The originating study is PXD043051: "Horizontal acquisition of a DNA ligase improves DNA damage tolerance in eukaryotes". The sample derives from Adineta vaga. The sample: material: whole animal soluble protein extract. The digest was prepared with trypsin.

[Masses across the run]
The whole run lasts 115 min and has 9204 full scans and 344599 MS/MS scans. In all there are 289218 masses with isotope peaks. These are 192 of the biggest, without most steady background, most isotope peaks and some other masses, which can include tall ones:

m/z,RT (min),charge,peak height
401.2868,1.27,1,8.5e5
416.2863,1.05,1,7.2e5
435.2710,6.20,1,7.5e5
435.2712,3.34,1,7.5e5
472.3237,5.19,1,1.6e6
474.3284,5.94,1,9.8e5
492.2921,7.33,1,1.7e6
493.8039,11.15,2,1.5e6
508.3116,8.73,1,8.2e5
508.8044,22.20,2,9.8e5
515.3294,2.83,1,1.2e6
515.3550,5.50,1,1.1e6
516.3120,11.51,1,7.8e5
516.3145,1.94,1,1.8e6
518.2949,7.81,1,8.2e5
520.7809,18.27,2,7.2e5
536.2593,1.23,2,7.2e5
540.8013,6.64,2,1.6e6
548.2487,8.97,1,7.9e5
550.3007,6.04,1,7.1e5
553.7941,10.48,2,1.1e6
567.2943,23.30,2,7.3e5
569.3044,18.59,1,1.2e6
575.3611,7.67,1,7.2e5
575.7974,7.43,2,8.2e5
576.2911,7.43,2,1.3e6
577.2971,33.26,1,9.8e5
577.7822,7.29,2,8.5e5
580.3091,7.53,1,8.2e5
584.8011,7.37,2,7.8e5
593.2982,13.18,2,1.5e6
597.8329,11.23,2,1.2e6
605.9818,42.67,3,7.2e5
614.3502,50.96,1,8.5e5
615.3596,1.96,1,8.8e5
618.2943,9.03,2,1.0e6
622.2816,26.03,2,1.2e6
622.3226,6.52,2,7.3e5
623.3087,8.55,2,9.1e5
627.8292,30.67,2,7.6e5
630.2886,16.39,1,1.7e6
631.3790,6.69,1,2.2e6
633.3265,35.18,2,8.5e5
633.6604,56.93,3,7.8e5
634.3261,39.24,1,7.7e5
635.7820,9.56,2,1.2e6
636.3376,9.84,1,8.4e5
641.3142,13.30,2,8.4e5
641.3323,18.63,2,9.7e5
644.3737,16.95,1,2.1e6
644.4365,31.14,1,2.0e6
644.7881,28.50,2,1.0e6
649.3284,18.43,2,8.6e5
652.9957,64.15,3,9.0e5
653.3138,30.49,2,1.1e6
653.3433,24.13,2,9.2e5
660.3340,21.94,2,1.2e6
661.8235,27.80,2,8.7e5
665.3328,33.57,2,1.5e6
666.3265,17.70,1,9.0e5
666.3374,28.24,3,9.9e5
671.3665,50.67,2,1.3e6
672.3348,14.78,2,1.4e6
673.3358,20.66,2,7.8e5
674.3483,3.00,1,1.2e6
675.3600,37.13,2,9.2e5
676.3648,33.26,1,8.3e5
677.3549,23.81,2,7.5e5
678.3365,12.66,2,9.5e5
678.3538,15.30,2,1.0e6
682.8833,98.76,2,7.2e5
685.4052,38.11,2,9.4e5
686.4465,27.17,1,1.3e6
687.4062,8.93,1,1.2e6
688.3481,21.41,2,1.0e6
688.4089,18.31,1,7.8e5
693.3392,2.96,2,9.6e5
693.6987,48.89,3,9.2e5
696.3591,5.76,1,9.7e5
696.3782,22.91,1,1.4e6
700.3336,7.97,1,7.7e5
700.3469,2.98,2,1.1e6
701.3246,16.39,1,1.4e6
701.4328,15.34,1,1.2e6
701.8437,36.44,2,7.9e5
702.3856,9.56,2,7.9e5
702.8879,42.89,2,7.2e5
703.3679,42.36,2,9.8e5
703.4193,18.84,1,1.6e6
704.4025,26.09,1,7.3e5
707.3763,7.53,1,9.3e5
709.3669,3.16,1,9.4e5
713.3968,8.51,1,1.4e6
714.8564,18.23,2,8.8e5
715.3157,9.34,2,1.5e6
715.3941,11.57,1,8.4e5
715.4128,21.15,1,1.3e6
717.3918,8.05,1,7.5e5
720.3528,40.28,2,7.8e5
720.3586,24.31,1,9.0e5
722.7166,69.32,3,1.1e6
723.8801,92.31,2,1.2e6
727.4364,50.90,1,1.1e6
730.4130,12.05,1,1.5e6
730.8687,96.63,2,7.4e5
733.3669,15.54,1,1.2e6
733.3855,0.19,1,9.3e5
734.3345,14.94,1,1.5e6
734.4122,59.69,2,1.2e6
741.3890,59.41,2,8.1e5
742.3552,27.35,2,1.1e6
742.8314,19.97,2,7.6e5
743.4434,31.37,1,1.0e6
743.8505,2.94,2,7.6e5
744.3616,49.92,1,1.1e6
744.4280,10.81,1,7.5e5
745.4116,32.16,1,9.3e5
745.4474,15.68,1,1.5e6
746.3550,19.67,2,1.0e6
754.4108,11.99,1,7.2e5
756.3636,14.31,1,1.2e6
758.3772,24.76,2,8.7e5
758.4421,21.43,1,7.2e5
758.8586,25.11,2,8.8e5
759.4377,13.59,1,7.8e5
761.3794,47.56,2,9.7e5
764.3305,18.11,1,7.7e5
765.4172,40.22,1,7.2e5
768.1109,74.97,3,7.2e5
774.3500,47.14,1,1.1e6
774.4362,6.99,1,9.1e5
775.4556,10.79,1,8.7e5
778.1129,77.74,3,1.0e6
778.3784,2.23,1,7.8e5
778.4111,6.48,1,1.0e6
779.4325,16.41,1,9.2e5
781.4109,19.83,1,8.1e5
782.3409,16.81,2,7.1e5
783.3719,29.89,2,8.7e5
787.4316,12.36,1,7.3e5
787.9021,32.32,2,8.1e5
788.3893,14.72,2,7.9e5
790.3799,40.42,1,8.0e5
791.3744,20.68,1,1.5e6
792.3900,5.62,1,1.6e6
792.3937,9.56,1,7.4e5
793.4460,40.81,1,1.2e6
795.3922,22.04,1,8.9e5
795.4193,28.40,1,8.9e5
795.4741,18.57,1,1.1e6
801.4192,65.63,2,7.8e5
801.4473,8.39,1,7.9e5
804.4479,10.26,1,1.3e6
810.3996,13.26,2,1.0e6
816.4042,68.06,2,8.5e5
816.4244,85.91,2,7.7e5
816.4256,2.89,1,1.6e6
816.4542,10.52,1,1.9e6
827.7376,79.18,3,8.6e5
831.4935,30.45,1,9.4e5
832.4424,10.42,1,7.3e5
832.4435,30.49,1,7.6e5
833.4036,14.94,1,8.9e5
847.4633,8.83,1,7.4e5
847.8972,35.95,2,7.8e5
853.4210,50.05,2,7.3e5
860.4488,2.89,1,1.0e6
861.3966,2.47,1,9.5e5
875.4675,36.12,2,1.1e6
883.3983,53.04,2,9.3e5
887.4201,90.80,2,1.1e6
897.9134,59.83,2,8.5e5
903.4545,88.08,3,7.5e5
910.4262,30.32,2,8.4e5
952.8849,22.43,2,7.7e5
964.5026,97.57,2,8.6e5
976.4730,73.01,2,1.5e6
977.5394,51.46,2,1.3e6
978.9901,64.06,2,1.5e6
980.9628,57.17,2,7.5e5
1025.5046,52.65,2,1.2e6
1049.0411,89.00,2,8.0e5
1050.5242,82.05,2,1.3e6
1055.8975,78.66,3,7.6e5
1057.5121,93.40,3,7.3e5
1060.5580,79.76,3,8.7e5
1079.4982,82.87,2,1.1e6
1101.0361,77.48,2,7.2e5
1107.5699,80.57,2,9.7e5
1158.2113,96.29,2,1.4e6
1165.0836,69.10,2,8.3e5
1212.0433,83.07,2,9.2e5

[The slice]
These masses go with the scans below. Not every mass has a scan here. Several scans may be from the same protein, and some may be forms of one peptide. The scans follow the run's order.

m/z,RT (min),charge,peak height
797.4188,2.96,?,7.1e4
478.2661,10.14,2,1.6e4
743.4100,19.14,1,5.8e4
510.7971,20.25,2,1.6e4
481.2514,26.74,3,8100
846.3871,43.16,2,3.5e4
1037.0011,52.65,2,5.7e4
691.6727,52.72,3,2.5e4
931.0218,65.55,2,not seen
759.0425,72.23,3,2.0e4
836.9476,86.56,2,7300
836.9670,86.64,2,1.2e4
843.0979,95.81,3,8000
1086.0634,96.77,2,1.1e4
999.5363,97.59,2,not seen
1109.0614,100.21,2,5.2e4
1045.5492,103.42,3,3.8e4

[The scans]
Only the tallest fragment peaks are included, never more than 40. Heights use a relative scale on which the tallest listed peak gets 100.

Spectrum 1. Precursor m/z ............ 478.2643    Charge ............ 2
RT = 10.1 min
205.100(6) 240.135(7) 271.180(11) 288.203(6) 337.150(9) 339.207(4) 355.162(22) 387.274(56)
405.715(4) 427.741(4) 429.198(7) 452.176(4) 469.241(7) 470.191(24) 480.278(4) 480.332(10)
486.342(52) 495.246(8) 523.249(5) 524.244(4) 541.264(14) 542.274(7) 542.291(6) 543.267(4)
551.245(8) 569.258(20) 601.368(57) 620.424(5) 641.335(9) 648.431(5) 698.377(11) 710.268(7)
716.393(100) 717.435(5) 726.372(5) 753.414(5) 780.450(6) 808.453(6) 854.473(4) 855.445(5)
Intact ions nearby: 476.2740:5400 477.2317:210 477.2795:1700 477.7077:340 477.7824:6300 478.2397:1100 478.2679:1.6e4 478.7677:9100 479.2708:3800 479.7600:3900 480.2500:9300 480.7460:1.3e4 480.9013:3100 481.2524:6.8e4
Candidate: PAADDVVIR 99%
Annotated peaks: {"b3": 240.14, "y2-NH3": 271.18, "y2": 288.20, "b4-H2O": 337.15, "b4": 355.16, "y3": 387.27, "int(DDVV)": 429.20, "b5-H2O": 452.18, "b5": 470.19, "y4": 486.34, "a6": 541.26, "b6-H2O": 551.25, "b6": 569.26, "y5": 601.37, "y6-H2O": 698.38, "y6": 716.39}

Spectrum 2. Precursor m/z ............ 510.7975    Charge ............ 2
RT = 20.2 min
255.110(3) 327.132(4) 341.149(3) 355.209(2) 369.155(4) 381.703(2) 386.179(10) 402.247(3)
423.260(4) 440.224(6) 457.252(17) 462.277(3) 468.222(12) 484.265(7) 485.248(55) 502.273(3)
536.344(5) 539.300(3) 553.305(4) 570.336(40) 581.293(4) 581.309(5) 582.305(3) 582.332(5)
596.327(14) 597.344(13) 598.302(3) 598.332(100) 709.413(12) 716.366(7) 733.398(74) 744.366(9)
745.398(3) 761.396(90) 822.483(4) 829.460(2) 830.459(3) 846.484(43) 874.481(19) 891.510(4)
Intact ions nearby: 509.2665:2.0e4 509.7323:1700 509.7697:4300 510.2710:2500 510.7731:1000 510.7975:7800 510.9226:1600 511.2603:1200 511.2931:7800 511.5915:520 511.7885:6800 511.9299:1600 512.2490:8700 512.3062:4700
Candidate: RDNVIYLK 99%
Annotated peaks: {"b2-NH3": 255.11, "b3-NH3": 369.16, "b3": 386.18, "y3": 423.26, "a4": 457.25, "b4-NH3": 468.22, "b4": 485.25, "y4": 536.34, "a5": 570.34, "b5-NH3": 581.31, "b5": 598.33, "a6": 733.40, "b6-NH3": 744.37, "b6": 761.40, "a7": 846.48, "b7": 874.48}

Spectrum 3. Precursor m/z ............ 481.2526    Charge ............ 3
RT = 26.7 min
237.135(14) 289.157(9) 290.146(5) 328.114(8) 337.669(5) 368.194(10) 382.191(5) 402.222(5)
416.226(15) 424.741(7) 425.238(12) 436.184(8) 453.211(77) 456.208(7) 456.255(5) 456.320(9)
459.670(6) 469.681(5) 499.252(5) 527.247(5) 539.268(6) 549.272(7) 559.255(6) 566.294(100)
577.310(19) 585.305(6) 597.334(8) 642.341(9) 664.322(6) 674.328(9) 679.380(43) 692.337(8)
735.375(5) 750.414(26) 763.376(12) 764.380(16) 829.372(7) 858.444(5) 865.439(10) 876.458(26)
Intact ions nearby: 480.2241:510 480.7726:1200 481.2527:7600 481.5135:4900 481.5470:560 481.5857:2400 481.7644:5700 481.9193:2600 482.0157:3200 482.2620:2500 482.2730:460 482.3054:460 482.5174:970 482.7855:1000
Candidate: HVKPDDALIYDR 99%
Annotated peaks: {"b2": 237.14, "b5++": 289.16, "y2": 290.15, "int(PDD)": 328.11, "b6-H2O++": 337.67, "b7++": 382.19, "y3-NH3": 436.18, "y3": 453.21, "int(KPDD)": 456.21, "y9++": 539.27, "y4-NH3": 549.27, "y4": 566.29, "b5": 577.31, "b6-H2O": 674.33, "y5": 679.38, "b6": 692.34, "a7": 735.38, "y6": 750.41, "b7": 763.38, "b8-H2O": 858.44, "y7": 865.44, "b8": 876.46}

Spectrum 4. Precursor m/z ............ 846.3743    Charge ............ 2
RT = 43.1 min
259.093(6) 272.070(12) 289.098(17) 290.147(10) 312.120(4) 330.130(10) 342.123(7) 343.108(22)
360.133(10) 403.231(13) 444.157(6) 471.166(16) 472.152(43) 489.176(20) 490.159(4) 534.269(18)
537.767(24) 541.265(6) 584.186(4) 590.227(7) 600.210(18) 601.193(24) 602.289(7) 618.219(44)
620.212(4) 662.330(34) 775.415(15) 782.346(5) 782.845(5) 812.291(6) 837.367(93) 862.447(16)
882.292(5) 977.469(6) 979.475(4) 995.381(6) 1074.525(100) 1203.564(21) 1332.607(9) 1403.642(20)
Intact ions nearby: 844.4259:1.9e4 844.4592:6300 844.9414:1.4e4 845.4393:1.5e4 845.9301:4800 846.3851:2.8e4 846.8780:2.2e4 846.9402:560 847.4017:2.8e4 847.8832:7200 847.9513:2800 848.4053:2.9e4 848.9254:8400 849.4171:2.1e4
Candidate: QC[Carbamidomethyl]AEEPDSIQMIDR 99%
Annotated peaks: {"int(EE)": 259.09, "b2-NH3": 272.07, "b2": 289.10, "y2": 290.15, "int(AEE-H2O)": 312.12, "int(AEE)": 330.13, "b3-H2O": 342.12, "b3-NH3": 343.11, "b3": 360.13, "y3": 403.23, "b4-H2O": 471.17, "b4-NH3": 472.15, "b4": 489.18, "int(C[Carbamidomethyl]AEE)": 490.16, "y4": 534.27, "y9++": 537.77, "int(PDSIQ)": 541.27, "a5": 590.23, "b5-H2O": 600.21, "b5-NH3": 601.19, "y10++": 602.29, "b5": 618.22, "y5": 662.33, "y6": 775.42, "y13++": 782.35, "y13++ iso1": 782.85, "b7-H2O": 812.29, "precursor-H2O++": 837.37, "y7": 862.45, "y8": 977.47, "y9": 1074.53, "y10": 1203.56, "y11": 1332.61, "y12": 1403.64}

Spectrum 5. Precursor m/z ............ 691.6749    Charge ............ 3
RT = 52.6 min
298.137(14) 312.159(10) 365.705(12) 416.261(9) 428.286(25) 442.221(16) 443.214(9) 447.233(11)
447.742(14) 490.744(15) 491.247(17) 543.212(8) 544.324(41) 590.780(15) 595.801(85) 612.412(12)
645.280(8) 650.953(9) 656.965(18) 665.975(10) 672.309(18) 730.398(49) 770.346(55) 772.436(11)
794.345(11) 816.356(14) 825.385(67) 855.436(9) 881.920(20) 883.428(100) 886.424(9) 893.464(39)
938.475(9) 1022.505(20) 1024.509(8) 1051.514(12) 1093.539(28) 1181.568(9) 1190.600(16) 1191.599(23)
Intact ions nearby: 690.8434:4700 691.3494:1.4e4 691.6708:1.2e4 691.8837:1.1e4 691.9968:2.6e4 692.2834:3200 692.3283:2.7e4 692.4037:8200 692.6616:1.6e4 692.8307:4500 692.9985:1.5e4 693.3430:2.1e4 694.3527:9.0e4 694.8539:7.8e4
Candidate: ARPDQSDLPAEYWQIQR 99%
Annotated peaks: {"y5++": 365.71, "y3": 416.26, "b8++": 442.22, "y6++": 447.23, "b9++": 490.74, "b9++ iso1": 491.25, "y4": 544.32, "b11++": 590.78, "y9++": 595.80, "b12++": 672.31, "y5": 730.40, "b7": 770.35, "a8": 855.44, "b8": 883.43, "y6": 893.46, "y7": 1022.51, "b10": 1051.51, "y8": 1093.54, "y9": 1190.60, "y9 iso1": 1191.60}

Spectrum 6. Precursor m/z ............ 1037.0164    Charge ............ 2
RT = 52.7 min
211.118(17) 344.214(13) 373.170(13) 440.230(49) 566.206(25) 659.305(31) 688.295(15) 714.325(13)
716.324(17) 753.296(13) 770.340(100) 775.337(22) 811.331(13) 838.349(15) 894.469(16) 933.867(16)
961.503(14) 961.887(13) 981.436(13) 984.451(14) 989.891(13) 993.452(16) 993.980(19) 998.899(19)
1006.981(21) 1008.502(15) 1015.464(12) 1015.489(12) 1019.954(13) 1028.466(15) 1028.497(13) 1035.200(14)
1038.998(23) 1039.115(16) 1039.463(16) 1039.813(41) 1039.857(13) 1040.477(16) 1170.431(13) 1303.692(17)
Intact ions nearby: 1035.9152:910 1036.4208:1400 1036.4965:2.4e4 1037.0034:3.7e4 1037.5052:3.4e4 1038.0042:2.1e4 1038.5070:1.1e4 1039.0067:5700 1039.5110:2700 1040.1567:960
Candidate: ARPDQSDLPAEYWQIQR 60%
Annotated peaks: {"b2-NH3": 211.12, "b4": 440.23, "b7": 770.34, "int(PAEYWQ)": 775.34, "precursor-NH3++": 1028.50, "y10": 1303.69}

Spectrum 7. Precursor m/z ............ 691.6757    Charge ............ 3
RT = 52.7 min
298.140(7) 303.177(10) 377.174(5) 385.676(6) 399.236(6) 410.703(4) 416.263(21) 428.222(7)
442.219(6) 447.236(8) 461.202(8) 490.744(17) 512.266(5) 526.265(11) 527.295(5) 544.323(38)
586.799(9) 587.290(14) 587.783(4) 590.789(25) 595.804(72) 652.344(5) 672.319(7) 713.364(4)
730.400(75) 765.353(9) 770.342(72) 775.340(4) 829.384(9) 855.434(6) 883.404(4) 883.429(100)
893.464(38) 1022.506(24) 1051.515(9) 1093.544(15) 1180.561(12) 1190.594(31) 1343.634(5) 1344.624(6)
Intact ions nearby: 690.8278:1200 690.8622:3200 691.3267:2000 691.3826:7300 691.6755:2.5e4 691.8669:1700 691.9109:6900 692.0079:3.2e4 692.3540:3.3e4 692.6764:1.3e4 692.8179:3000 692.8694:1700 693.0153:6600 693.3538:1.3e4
The same precursor as scan 5 and at about the same time. The peaks in common include that scan's y4, y5, y6, y6++, y7, y8, y9 and y9++.
Candidate: ARPDQSDLPAEYWQIQR 99%
Annotated peaks: {"int(PAE)": 298.14, "y2": 303.18, "b7++": 385.68, "y3-NH3": 399.24, "y3": 416.26, "b8++": 442.22, "y6++": 447.24, "int(PAEY)": 461.20, "b9++": 490.74, "b10++": 526.27, "y4-NH3": 527.30, "y4": 544.32, "y9-H2O++": 586.80, "y9-NH3++": 587.29, "b11++": 590.79, "y9++": 595.80, "y10++": 652.34, "b12++": 672.32, "y5-NH3": 713.36, "y5": 730.40, "b13++": 765.35, "b7": 770.34, "int(PAEYWQ)": 775.34, "b14++": 829.38, "a8": 855.43, "b8": 883.43, "y6": 893.46, "y7": 1022.51, "b10": 1051.52, "y8": 1093.54, "b11": 1180.56, "y9": 1190.59, "b12": 1343.63}

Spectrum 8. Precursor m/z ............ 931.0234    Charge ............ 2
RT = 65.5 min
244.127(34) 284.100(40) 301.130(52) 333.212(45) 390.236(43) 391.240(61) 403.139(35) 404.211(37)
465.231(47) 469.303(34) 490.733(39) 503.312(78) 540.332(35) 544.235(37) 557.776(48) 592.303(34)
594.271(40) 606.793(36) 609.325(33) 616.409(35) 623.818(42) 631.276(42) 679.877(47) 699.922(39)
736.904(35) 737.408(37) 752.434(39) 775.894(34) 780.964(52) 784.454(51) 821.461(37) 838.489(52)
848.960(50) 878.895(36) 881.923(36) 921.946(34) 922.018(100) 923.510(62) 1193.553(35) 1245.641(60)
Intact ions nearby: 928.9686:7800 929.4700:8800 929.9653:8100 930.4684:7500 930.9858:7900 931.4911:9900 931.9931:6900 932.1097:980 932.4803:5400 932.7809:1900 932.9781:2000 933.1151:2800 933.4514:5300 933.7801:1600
Candidate: WNYSITRPNLIIGVSK 90%
Annotated peaks: {"int(GVS)": 244.13, "b2-NH3": 284.10, "b2": 301.13, "y3": 333.21, "y4": 390.24, "y5": 503.31, "y10-NH3++": 540.33, "b9-H2O++": 557.78, "y6": 616.41, "b11++": 679.88, "y14++": 780.96, "b15-H2O++": 848.96, "precursor-H2O++": 922.02, "b10": 1245.64}

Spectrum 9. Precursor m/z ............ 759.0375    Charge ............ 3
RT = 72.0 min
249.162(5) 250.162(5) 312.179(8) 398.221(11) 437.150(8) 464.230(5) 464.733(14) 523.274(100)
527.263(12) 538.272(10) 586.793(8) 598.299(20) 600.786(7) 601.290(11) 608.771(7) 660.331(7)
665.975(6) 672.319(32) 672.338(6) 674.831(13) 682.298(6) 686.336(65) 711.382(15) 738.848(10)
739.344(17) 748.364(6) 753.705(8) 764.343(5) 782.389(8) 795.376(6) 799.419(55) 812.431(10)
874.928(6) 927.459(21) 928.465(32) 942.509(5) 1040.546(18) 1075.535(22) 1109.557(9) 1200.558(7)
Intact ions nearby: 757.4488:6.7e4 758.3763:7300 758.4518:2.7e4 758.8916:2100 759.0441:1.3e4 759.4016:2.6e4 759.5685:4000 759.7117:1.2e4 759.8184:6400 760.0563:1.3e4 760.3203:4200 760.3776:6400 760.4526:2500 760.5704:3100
Candidate: SALSC[Carbamidomethyl]VTLDKC[Carbamidomethyl]LFALGGYDGK 60%
Annotated peaks: {"y9++": 464.23, "b10++": 538.27, "y11++": 600.79, "b12++": 674.83, "b13++": 748.36, "y9": 927.46, "y10": 1040.55, "b10": 1075.54, "y11": 1200.56}

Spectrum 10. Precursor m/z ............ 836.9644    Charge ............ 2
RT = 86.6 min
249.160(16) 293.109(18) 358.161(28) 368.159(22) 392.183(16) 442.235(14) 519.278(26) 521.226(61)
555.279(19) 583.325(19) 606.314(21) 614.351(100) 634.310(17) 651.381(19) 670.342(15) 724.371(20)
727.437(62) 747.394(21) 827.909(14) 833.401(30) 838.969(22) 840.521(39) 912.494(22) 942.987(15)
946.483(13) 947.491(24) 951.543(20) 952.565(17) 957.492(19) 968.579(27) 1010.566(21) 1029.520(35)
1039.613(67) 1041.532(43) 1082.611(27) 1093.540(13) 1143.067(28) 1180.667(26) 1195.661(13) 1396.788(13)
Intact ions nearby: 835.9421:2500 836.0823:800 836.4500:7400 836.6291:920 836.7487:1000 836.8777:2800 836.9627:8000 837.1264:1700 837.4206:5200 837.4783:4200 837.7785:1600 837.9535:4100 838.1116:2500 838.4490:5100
Candidate: YIDEIAQLLPIDAAK 99%
Annotated peaks: {"a2": 249.16, "int(IDE)": 358.16, "b3": 392.18, "b4": 521.23, "a5": 606.31, "y6": 614.35, "b5": 634.31, "y7": 727.44, "b7": 833.40, "y8": 840.52, "b8": 946.48, "y9": 968.58, "y10": 1039.61}
Likely interfering peptide: IIVESSNDVC[Carbamidomethyl]TIVAGGVTLHEAVK (3+, m/z 837.78): y5 583.33, b9 957.49, y10 1010.57, y12 1180.67

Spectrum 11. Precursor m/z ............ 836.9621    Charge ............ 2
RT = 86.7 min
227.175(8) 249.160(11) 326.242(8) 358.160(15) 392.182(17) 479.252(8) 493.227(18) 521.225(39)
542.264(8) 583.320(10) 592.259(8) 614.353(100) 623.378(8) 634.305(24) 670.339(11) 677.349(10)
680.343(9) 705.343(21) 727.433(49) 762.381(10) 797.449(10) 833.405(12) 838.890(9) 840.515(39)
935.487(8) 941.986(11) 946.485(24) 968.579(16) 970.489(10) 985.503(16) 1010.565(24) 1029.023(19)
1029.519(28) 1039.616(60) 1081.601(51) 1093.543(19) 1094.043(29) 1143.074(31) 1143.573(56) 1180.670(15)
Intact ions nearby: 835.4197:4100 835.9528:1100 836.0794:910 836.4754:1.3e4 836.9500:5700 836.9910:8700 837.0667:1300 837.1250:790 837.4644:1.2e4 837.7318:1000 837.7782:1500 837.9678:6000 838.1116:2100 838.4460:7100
The same precursor as scan 10 and at about the same time. The peaks in common include that scan's b5, b7, b8, y6, y7, y8, y9 and y10.
Candidate: YIDEIAQLLPIDAAK 99%
Annotated peaks: {"a2": 249.16, "int(IDE)": 358.16, "b3": 392.18, "a4": 493.23, "b4": 521.23, "y6": 614.35, "b5": 634.31, "a6": 677.35, "b6": 705.34, "y7": 727.43, "b7": 833.41, "y8": 840.52, "b8": 946.49, "y9": 968.58, "y10": 1039.62}
Likely interfering peptide: IIVESSNDVC[Carbamidomethyl]TIVAGGVTLHEAVK (3+, m/z 837.78): b2 227.18, b3 326.24, y5 583.32, y7 797.45, y10 1010.57, y11 1081.60, y12 1180.67

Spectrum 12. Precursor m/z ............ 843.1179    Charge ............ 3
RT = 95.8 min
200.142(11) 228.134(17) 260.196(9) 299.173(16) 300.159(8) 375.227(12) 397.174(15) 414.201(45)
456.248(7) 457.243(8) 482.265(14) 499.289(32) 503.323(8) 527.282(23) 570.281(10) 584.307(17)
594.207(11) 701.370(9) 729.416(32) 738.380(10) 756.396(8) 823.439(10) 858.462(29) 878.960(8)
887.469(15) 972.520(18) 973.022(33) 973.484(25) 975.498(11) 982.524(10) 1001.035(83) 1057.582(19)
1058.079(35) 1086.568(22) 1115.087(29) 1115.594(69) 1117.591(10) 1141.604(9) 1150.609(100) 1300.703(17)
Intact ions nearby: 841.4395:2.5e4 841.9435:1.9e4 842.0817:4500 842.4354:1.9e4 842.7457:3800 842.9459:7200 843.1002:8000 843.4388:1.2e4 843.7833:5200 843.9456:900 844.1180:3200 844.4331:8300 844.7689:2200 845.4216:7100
Candidate: NIADLGGLQTMITLLDEPEKDLK 99%
Annotated peaks: {"a2": 200.14, "b2": 228.13, "y2": 260.20, "b3": 299.17, "int(IAD)": 300.16, "y3": 375.23, "b4-NH3": 397.17, "b4": 414.20, "a5": 499.29, "y4": 503.32, "b5": 527.28, "b6": 584.31, "y6": 729.42, "y14++": 823.44, "y7": 858.46, "y15-NH3++": 878.96, "y15++": 887.47, "y17++": 972.52, "y17++ iso1": 973.02, "y8": 973.48, "y18++": 1001.04, "y19++": 1057.58, "y19++ iso1": 1058.08, "y9": 1086.57, "y20++": 1115.09, "y20++ iso1": 1115.59, "y21-H2O++": 1141.60, "y21++": 1150.61, "y11": 1300.70}

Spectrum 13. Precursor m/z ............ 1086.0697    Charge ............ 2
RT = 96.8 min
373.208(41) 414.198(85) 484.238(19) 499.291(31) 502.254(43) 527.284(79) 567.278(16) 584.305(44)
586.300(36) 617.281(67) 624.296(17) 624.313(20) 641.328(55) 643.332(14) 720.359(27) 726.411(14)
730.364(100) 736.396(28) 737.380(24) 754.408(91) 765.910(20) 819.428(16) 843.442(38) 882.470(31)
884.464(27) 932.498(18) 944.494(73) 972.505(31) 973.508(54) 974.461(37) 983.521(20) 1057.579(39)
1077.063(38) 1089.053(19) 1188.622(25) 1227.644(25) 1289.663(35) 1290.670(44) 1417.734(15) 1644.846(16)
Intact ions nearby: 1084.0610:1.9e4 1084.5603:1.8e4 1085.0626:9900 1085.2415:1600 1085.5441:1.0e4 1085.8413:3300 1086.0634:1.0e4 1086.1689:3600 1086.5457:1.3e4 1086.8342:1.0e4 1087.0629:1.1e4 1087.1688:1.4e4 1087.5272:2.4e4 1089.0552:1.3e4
Against scan 12, this peptide measures about 356.21 Da lighter. Shared peaks include scan 12's b4, b5 and b6. Moved by the same mass: scan 12's y6 to 373.21 (y3 here), y7 to 502.25 (y4 here), y8 to 617.28 (y5 here), y9 to 730.36 (y6 here), y11 to 944.49 (y8 here).
Candidate: NIADLGGLQTMITLLDEPEK 99%
Annotated peaks: {"y3": 373.21, "b4": 414.20, "y4-H2O": 484.24, "a5": 499.29, "y4": 502.25, "b5": 527.28, "b6-NH3": 567.28, "b6": 584.31, "y10-NH3++": 586.30, "y5": 617.28, "b7-NH3": 624.30, "b7": 641.33, "a8": 726.41, "y6": 730.36, "b8-H2O": 736.40, "b8-NH3": 737.38, "b8": 754.41, "y13++": 765.91, "y7": 843.44, "b9": 882.47, "y8": 944.49, "y18++": 972.51, "b10": 983.52, "y9": 1057.58, "precursor-H2O++": 1077.06, "y10": 1188.62, "b12": 1227.64, "y11": 1289.66, "y11 iso1": 1290.67, "y12": 1417.73, "y15": 1644.85}

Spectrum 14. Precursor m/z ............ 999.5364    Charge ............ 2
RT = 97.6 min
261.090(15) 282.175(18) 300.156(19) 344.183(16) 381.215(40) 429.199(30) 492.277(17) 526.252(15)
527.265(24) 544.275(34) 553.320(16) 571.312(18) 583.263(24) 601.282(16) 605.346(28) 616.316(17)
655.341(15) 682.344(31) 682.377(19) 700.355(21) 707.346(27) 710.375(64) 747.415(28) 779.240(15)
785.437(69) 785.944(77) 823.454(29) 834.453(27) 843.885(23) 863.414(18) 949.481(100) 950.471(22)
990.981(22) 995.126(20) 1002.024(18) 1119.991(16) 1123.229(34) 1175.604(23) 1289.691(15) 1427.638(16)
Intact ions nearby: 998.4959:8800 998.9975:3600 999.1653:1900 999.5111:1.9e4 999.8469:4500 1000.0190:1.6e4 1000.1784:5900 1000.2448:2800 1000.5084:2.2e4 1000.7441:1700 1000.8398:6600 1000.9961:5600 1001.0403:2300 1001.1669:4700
Candidate: LGEEPLALQNLLYYFSK 99%
Annotated peaks: {"b3": 300.16, "y3": 381.22, "b4": 429.20, "b5": 526.25, "y4": 544.28, "a7": 682.38, "y5": 707.35, "b7": 710.38, "y13++": 785.44, "y13++ iso1": 785.94, "b8": 823.45, "y9": 1175.60}
Likely interfering peptide: VTIEGAEYWDSAASLMVR (2+, m/z 999.49): b6 571.31, y5 605.35, b7 700.36, y7 747.42, y8 834.45, b8 863.41, y9 949.48

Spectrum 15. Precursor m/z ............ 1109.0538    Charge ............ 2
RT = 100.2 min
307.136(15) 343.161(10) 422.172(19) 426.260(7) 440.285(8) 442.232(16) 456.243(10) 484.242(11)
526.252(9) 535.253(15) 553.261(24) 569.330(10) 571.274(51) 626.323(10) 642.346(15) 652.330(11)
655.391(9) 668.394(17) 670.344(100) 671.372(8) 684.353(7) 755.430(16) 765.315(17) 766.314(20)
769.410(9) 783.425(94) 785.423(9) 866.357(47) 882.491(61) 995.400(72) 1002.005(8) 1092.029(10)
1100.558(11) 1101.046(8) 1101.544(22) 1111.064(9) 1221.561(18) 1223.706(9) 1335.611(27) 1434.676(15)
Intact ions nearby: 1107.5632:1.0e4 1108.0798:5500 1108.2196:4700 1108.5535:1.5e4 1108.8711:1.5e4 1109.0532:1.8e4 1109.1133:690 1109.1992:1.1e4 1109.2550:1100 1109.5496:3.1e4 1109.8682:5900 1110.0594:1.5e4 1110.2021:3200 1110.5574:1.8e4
Candidate: DVGGLEVLVNLLETDDLDC[Carbamidomethyl]K 99%
Annotated peaks: {"y3": 422.17, "int(LVNL)": 440.29, "b5": 442.23, "y4": 535.25, "b6-H2O": 553.26, "b6": 571.27, "a7": 642.35, "b7-H2O": 652.33, "b7": 670.34, "a8": 755.43, "y6": 765.32, "b8": 783.43, "y7": 866.36, "b9": 882.49, "y8": 995.40, "y18++": 1002.01, "y10": 1221.56, "y11": 1335.61, "y12": 1434.68}

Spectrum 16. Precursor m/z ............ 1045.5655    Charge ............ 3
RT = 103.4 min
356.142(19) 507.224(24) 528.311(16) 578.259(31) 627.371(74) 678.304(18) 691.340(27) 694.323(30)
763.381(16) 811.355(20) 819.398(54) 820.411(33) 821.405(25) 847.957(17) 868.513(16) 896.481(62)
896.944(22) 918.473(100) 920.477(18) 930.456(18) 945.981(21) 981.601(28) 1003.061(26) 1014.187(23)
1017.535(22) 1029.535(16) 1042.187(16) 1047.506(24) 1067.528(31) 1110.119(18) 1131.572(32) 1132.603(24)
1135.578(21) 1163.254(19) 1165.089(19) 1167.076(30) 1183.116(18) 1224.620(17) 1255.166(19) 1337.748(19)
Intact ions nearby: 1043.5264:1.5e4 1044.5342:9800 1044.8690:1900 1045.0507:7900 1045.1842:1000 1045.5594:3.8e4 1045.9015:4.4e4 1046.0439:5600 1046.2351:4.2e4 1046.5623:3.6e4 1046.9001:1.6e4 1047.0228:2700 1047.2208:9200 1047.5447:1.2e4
Candidate: TLEALVQLLNNQPEEVLVNVVGALAEC[Carbamidomethyl]AK 90%
Annotated peaks: {"int(PEE)": 356.14, "y4": 507.22, "b5": 528.31, "y5": 578.26, "b6": 627.37, "y6": 691.34, "y8": 819.40, "b8": 868.51, "y9": 918.47, "b9": 981.60, "y10": 1017.54, "y11": 1131.57, "b12": 1337.75}

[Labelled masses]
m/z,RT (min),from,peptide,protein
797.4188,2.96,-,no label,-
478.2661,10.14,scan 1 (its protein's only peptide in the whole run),PAADDVVIR,Enoyl reductase (ER) domain-containing protein (A0A814F7B3) (rests on one peptide)
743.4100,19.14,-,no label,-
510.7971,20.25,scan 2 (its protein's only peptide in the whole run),RDNVIYLK,Sorting nexin-25 (A0A815EA15) (rests on one peptide)
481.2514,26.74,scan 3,HVKPDDALIYDR,Uncharacterized protein (A0A813RNP5)
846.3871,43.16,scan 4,QC[Carbamidomethyl]AEEPDSIQMIDR,a variant or close relative of Clathrin/coatomer adaptor adaptin-like N-terminal domain-containing protein (A0A815DA40)
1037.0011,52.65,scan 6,ARPDQSDLPAEYWQIQR (uncertain),"a variant or close relative of Clathrin/coatomer adaptor adaptin-like N-terminal domain-containing protein (A0A815DA40), if the peptide is right"
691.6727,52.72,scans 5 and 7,ARPDQSDLPAEYWQIQR,a variant or close relative of Clathrin/coatomer adaptor adaptin-like N-terminal domain-containing protein (A0A815DA40)
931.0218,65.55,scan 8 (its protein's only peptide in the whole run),WNYSITRPNLIIGVSK,PRISE-like Rossmann-fold domain-containing protein (A0A814VFG0) (rests on one peptide)
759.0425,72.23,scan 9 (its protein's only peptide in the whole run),SALSC[Carbamidomethyl]VTLDKC[Carbamidomethyl]LFALGGYDGK (uncertain),"BTB domain-containing protein (A0A813S679), if the peptide is right (rests on one peptide)"
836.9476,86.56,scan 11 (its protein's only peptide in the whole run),YIDEIAQLLPIDAAK,Uncharacterized protein (A0A814ATR0) (rests on one peptide)
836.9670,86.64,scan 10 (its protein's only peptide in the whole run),YIDEIAQLLPIDAAK,Uncharacterized protein (A0A814ATR0) (rests on one peptide)
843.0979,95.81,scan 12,NIADLGGLQTMITLLDEPEKDLK,a variant or close relative of Clathrin/coatomer adaptor adaptin-like N-terminal domain-containing protein (A0A815DA40)
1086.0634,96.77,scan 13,NIADLGGLQTMITLLDEPEK,a variant or close relative of Clathrin/coatomer adaptor adaptin-like N-terminal domain-containing protein (A0A815DA40)
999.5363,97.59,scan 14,LGEEPLALQNLLYYFSK,Uncharacterized protein (A0A813RNP5)
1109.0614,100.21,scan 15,DVGGLEVLVNLLETDDLDC[Carbamidomethyl]K,a variant or close relative of Clathrin/coatomer adaptor adaptin-like N-terminal domain-containing protein (A0A815DA40)
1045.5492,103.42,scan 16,TLEALVQLLNNQPEEVLVNVVGALAEC[Carbamidomethyl]AK,a variant or close relative of Clathrin/coatomer adaptor adaptin-like N-terminal domain-containing protein (A0A815DA40)

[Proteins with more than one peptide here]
- Scans 3 and 14: 2 peptides of Uncharacterized protein (EDS130_LOCUS19732, A0A813RNP5, Adineta ricciae). These scans cover residues 140-168 of its 257 residues.
- Scans 4, 5, 7, 12, 13, 15 and 16: 6 peptides of Clathrin/coatomer adaptor adaptin-like N-terminal domain-containing protein (EDS130_LOCUS30267, A0A815DA40, Adineta ricciae) or of its close relatives. Scan 6 may belong here too.